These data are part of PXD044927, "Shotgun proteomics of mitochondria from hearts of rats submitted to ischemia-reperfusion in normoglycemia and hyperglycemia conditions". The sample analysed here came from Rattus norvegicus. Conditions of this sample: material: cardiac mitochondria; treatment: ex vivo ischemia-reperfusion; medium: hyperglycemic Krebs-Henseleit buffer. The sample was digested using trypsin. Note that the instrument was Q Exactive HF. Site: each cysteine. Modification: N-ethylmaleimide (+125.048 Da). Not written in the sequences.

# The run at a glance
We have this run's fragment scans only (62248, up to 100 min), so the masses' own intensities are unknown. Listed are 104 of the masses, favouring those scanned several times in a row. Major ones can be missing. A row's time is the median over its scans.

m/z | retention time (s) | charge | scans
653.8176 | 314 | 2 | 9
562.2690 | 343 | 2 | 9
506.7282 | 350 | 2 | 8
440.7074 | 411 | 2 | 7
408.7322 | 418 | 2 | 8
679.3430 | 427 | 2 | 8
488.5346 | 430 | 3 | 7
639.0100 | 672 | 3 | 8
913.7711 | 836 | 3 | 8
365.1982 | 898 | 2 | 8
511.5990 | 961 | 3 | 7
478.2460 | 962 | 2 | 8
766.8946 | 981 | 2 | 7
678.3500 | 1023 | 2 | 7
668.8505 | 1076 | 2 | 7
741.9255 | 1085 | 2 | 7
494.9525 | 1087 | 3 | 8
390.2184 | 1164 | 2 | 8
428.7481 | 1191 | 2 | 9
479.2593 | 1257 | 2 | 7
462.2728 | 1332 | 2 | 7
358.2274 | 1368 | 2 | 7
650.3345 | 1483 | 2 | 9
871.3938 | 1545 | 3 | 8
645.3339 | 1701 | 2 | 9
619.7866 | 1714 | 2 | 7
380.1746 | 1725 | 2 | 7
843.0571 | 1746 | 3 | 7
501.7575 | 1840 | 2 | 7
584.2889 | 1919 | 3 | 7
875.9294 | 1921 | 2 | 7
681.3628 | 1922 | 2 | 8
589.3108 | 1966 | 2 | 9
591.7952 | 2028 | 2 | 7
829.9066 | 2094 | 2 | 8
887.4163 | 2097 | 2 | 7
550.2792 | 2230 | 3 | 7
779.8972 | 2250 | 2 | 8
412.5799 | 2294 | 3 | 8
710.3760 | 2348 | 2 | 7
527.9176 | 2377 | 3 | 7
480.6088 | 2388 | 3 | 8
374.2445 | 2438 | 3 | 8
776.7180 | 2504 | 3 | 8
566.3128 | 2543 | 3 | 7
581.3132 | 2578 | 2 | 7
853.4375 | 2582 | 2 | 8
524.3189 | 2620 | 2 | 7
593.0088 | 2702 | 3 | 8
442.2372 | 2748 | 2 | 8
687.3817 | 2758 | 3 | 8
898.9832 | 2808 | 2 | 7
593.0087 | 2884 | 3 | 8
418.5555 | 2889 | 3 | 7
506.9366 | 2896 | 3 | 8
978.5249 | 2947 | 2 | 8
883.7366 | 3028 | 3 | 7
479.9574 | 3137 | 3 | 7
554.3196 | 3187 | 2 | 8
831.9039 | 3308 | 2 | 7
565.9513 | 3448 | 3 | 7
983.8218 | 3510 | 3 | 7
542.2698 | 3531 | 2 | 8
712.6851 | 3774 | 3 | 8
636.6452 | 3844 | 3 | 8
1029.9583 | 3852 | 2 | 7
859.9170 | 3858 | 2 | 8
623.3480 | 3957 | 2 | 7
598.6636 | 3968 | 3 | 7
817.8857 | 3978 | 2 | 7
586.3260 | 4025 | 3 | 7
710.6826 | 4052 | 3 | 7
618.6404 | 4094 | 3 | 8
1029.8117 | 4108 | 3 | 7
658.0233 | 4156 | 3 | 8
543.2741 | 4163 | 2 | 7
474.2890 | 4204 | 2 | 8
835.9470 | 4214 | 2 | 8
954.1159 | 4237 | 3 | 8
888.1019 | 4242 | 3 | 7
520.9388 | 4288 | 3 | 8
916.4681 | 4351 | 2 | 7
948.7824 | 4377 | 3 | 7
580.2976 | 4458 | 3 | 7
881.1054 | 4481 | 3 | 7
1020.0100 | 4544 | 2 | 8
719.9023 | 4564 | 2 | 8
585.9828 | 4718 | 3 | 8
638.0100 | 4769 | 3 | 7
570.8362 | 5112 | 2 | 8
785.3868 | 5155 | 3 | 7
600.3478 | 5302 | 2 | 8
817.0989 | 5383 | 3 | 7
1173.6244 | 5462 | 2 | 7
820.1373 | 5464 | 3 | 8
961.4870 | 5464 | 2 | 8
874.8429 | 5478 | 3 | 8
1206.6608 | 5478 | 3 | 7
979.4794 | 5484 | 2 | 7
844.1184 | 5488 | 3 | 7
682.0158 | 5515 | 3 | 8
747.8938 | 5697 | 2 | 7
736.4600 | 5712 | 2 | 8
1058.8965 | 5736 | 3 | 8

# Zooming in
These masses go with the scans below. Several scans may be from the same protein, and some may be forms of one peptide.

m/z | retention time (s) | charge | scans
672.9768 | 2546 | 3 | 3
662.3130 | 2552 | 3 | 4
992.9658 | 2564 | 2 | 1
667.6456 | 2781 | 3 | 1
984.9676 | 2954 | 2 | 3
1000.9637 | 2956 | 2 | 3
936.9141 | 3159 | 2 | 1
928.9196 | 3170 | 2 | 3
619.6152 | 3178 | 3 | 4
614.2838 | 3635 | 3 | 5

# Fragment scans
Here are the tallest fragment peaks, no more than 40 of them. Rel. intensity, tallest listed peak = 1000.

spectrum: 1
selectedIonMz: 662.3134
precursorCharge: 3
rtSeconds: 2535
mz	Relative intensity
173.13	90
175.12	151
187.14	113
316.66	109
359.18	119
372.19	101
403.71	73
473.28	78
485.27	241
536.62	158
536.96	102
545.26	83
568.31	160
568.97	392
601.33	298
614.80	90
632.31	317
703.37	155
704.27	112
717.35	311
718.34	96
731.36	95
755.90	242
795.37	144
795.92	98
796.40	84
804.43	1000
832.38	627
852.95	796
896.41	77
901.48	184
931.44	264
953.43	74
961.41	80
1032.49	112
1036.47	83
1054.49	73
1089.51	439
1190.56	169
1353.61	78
Sequence: KGADIM(ox)YTGTVDCWRK
Certainty: 99%
From: ADP/ATP translocase 1 (Slc25a4, Q05962)
Peak identities:
b6++	316.66
y4++	359.18
b4+	372.19
b5+	485.27
y8++	545.26
b6-CH4SO+	568.31
b6+	632.31
y4+	717.35
b7+	795.37
y5+	832.38
b8+	896.41
y6+	931.44
b9+	953.43
y7+	1032.49
b10-H2O+	1036.47
b10+	1054.49
y8+	1089.51
y9+	1190.56
y10+	1353.61

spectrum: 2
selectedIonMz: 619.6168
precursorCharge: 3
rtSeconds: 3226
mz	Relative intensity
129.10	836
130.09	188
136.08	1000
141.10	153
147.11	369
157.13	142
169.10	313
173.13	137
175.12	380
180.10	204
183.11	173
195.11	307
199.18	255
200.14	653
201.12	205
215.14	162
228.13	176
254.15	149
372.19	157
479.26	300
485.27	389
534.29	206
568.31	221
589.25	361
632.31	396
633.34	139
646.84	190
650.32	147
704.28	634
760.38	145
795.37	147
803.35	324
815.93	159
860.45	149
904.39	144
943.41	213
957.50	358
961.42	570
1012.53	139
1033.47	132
Relative to scan 1, this peptide measures about 128.09 Da lighter. Recurring here: scan 1's b4+, b5+, b6+ and b7+. Shifted by that mass: that scan's y4+ to 589.25 (y3+ here), y5+ to 704.28 (y4+ here), y6+ to 803.35 (y5+ here), y7+ to 904.39 (y6+ here), y8+ to 961.42 (y7+ here).
Sequence: KGADIM(ox)YTGTVDCWR
Certainty: 99%
From: ADP/ATP translocase 1 (Slc25a4, Q05962)
Peak identities:
Y immonium	136.08
b2-NH3+	169.10
int(TV-CO)	173.13
y1+	175.12
int(TV-H2O)	183.11
int(TV)	201.12
b4+	372.19
b5+	485.27
b6-CH4SO+	568.31
y3+	589.25
b6+	632.31
y4+	704.28
b7+	795.37
y5+	803.35
y6+	904.39
y7-H2O+	943.41
y7+	961.42

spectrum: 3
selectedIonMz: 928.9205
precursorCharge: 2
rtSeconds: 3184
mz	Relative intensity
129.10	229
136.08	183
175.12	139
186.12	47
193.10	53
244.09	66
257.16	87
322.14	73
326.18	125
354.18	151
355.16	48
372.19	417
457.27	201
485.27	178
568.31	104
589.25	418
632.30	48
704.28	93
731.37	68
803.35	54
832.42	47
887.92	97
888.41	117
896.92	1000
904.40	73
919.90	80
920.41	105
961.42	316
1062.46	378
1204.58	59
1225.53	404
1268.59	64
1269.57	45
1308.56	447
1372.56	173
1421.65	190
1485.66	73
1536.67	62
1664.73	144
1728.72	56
The same neutral mass as scan 2, at another charge. Shared peaks include that scan's b5+, b6+, y1+, y3+, y4+, y5+, y6+ and y7+.
Sequence: KGADIM(ox)YTGTVDCWR
Certainty: 99%
From: ADP/ATP translocase 1 (Slc25a4, Q05962)
Peak identities:
Y immonium	136.08
y1+	175.12
b2+	186.12
int(GAD)	244.09
b3+	257.16
int(YTG)	322.14
b4-H2O+	354.18
b4-NH3+	355.16
b4+	372.19
a5+	457.27
b5+	485.27
b6-CH4SO+	568.31
y3+	589.25
b6+	632.30
y4+	704.28
b7-CH4SO+	731.37
y5+	803.35
b8-CH4SO+	832.42
parent-CH4SO++	896.92
y6+	904.40
parent-H2O++	919.90
parent-NH3++	920.41
y7+	961.42
y8+	1062.46
b12-CH4SO+	1204.58
y9+	1225.53
b12+	1268.59
y10-CH4SO+	1308.56
y10+	1372.56
y11-CH4SO+	1421.65
y11+	1485.66
y12-CH4SO+	1536.67
y14-CH4SO+	1664.73
y14+	1728.72

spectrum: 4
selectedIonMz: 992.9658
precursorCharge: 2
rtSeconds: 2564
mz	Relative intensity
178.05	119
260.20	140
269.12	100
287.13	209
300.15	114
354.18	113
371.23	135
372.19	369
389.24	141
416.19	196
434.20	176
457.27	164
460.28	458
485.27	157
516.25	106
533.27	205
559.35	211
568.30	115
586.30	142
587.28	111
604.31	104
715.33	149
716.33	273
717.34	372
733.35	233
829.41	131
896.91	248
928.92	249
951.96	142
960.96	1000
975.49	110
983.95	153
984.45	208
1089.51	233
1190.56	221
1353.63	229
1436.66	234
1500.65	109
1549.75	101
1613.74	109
The same neutral mass as scan 1, in a different charge state and at about the same time. Recurring here: that scan's b4+, b5+, y4+, y8+, y9+ and y10+.
Sequence: KGADIM(ox)YTGTVDCWRK
Certainty: 90%
From: ADP/ATP translocase 1 (Slc25a4, Q05962)
Peak identities:
int(ADI)	300.15
b4-H2O+	354.18
b4+	372.19
a5+	457.27
b5+	485.27
b6-CH4SO+	568.30
y9-NH3++	587.28
y4+	717.34
y15-CH4SO++	896.91
y15++	928.92
parent-CH4SO++	960.96
parent-H2O++	983.95
parent-NH3++	984.45
y8+	1089.51
y9+	1190.56
y10+	1353.63
y11-CH4SO+	1436.66
y11+	1500.65
y12+	1613.74

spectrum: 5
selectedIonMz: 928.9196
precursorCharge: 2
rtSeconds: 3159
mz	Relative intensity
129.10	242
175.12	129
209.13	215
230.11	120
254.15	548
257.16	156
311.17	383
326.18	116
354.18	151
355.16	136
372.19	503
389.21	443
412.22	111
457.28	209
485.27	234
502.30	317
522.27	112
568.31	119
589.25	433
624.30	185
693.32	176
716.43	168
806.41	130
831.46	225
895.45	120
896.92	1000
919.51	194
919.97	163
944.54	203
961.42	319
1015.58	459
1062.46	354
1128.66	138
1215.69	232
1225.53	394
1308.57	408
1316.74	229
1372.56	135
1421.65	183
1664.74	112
The same precursor as scan 3 and at about the same time. Shared peaks include scan 3's b4+, b5+, y1+, y3+, y7+, y8+, y9+ and y10+.
Sequence: KGADIM(ox)YTGTVDCWR
Certainty: 99%
From: ADP/ATP translocase 1 (Slc25a4, Q05962)
Peak identities:
y1+	175.12
b3+	257.16
b4-H2O+	354.18
b4-NH3+	355.16
b4+	372.19
a5+	457.28
b5+	485.27
b6-CH4SO+	568.31
y3+	589.25
parent-CH4SO++	896.92
y7+	961.42
y8+	1062.46
y9+	1225.53
y10-CH4SO+	1308.57
y10+	1372.56
y11-CH4SO+	1421.65
y14-CH4SO+	1664.74

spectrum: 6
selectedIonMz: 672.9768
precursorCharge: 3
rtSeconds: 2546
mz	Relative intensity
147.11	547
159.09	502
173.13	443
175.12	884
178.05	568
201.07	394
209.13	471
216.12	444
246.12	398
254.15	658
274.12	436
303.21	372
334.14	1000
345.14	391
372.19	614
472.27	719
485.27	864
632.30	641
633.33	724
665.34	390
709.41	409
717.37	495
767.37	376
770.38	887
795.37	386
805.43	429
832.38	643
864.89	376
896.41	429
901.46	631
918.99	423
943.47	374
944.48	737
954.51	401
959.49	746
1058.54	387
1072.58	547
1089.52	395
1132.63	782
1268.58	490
Sequence: no reliable match

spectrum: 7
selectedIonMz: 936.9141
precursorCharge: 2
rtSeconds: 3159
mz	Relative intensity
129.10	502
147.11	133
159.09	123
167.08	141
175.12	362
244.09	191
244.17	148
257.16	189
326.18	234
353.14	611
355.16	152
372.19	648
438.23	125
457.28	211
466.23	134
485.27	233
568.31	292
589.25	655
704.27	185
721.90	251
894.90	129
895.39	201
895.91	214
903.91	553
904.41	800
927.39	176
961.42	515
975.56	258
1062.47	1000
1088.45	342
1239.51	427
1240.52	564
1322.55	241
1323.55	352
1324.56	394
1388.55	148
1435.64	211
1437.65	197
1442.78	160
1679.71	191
Sequence: unidentified

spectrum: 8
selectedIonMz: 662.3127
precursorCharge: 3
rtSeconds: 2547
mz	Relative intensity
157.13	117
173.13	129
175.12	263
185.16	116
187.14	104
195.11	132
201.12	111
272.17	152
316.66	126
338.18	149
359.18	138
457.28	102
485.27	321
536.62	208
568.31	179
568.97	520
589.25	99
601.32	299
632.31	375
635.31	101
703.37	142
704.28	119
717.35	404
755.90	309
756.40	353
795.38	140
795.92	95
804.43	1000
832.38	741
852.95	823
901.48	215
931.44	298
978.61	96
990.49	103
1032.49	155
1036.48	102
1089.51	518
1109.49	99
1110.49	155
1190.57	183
The same neutral mass as scan 4, in a different charge state and at about the same time. The peaks in common include that scan's b5+, y4+, y8+ and y9+.
Sequence: KGADIM(ox)YTGTVDCWRK
Certainty: 99%
From: ADP/ATP translocase 1 (Slc25a4, Q05962)
Peak identities:
b6++	316.66
y4++	359.18
a5+	457.28
b5+	485.27
b6-CH4SO+	568.31
b6+	632.31
y4+	717.35
b7+	795.38
y5+	832.38
y6+	931.44
b10-CH4SO+	990.49
y7+	1032.49
b10-H2O+	1036.48
y8+	1089.51
y9+	1190.57

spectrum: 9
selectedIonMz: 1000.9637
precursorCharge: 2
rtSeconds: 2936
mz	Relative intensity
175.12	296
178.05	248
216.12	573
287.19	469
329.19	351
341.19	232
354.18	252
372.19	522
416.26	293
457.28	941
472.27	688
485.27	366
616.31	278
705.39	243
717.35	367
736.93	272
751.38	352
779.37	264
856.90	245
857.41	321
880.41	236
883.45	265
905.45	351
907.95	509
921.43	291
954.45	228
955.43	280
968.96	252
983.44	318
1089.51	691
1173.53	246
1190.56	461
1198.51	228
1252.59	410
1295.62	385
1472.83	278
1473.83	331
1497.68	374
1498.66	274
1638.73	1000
Sequence: KGADIM(diox)YTGTVDCWRK
Certainty: 30%
Next best: something unlisted - 70%
From: ADP/ATP translocase 1 (Slc25a4, Q05962), if the peptide is right
Peak identities:
b4-H2O+	354.18
b4+	372.19
a5+	457.28
y3-NH3+	472.27
b5+	485.27
y4+	717.35
y8+	1089.51
y9-NH3+	1173.53
y9+	1190.56

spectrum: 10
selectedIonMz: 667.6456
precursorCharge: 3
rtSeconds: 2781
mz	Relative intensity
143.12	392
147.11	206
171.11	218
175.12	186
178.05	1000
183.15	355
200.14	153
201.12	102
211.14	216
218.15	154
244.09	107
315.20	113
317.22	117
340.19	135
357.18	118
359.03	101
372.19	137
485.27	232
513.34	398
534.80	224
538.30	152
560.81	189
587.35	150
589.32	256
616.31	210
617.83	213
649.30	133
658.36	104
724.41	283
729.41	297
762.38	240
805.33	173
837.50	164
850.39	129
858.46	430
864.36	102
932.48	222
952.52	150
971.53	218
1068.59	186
Sequence: KGADIMYTGTVDCW(diox)RK
Certainty: 30%
Next best: something unlisted - 70%
From: ADP/ATP translocase 1 (Slc25a4, Q05962), if the peptide is right
Peak identities:
y1+	147.11
b4+	372.19
b5+	485.27
b6+	616.31
y5+	864.36

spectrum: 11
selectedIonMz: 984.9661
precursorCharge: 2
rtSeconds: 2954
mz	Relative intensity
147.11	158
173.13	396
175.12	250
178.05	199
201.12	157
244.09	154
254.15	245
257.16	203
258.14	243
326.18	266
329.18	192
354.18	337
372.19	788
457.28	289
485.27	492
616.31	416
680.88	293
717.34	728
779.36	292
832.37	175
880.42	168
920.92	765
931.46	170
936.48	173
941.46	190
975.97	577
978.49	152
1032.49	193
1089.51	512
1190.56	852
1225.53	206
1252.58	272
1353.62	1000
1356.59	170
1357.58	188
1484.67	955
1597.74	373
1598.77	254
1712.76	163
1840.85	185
Compared with scan 8, this peptide measures about 16.00 Da lighter. Recurring here: that scan's b5+, y4+, y5+, y6+, y7+, y8+ and y9+. Moved by the same mass: scan 8's b6+ to 616.31, b7+ to 779.36.
Sequence: KGADIMYTGTVDCWRK
Certainty: 99%
From: ADP/ATP translocase 1 (Slc25a4, Q05962)
Peak identities:
y1+	147.11
int(TV-CO)	173.13
int(TV)	201.12
int(GAD)	244.09
b3+	257.16
int(GTV)	258.14
b4-H2O+	354.18
b4+	372.19
a5+	457.28
b5+	485.27
b6+	616.31
y4+	717.34
b7+	779.36
y5+	832.37
b8+	880.42
y15++	920.92
y6+	931.46
parent-H2O++	975.97
y7+	1032.49
y8+	1089.51
y9+	1190.56
b12+	1252.58
y10+	1353.62
y11+	1484.67
y12+	1597.74
y13+	1712.76
y15+	1840.85

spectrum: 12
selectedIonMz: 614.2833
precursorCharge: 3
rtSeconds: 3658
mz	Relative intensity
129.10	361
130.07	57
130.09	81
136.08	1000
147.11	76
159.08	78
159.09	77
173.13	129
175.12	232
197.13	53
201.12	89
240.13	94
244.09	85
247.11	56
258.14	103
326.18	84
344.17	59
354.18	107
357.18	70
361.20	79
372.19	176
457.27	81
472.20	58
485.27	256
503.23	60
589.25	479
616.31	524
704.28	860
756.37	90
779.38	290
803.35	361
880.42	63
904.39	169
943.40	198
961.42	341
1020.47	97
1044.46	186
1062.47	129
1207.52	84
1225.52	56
Against scan 5, this peptide measures about 16.00 Da lighter. Recurring here: scan 5's b4+, b5+, y1+, y3+, y7+, y8+ and y9+.
Sequence: KGADIMYTGTVDCWR
Certainty: 99%
From: ADP/ATP translocase 1 (Slc25a4, Q05962)
Peak identities:
Y immonium	136.08
int(TG)	159.08
W immonium	159.09
int(TV-CO)	173.13
y1+	175.12
int(TV)	201.12
b3-NH3+	240.13
int(GAD)	244.09
int(GTV)	258.14
y2-NH3+	344.17
b4-H2O+	354.18
int(GADI)	357.18
y2+	361.20
b4+	372.19
a5+	457.27
y7-H2O++	472.20
b5+	485.27
y3+	589.25
b6+	616.31
y4+	704.28
b7+	779.38
y5+	803.35
b8+	880.42
y6+	904.39
y7-H2O+	943.40
y7+	961.42
b10-H2O+	1020.47
y8-H2O+	1044.46
y8+	1062.47
y9-H2O+	1207.52
y9+	1225.52

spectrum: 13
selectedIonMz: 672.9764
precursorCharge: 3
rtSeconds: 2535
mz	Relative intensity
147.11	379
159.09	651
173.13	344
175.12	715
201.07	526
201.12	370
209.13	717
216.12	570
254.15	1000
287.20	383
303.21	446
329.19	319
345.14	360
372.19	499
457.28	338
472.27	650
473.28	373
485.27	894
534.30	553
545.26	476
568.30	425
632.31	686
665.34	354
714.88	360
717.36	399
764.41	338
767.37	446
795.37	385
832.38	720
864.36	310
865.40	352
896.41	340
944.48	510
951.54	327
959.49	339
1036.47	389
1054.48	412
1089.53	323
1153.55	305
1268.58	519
Sequence: KGADIM(ox)YTGTVDCW(diox)RK
Certainty: 30%
Next best: something unlisted - 70%
From: ADP/ATP translocase 1 (Slc25a4, Q05962), if the peptide is right
Peak identities:
y1+	147.11
W immonium	159.09
y2+	303.21
b4+	372.19
a5+	457.28
b5+	485.27
b6-CH4SO+	568.30
b6+	632.31
a7+	767.37
b7+	795.37
y5+	864.36
b8+	896.41
b10-H2O+	1036.47
b10+	1054.48
b11+	1153.55
b12+	1268.58

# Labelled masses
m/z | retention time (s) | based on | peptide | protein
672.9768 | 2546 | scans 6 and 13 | KGADIM(ox)YTGTVDCW(diox)RK (only a guess) | Slc25a4, if the peptide is right
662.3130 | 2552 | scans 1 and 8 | KGADIM(ox)YTGTVDCWRK | Slc25a4
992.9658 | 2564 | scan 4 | KGADIM(ox)YTGTVDCWRK | Slc25a4
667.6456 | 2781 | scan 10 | KGADIMYTGTVDCW(diox)RK (only a guess) | Slc25a4, if the peptide is right
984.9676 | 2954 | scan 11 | KGADIMYTGTVDCWRK | Slc25a4
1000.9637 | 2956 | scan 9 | KGADIM(diox)YTGTVDCWRK (only a guess) | Slc25a4, if the peptide is right
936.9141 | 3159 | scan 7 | unassigned | -
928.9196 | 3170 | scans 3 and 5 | KGADIM(ox)YTGTVDCWR | Slc25a4
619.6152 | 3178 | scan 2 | KGADIM(ox)YTGTVDCWR | Slc25a4
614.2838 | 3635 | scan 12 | KGADIMYTGTVDCWR | Slc25a4

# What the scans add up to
- Scans 1, 2, 3, 4, 5, 8, 11 and 12: 2 peptides of ADP/ATP translocase 1 (Slc25a4, Q05962). These scans cover residues 245-260 of its 298 residues. Scans 9, 10 and 13 may belong here too.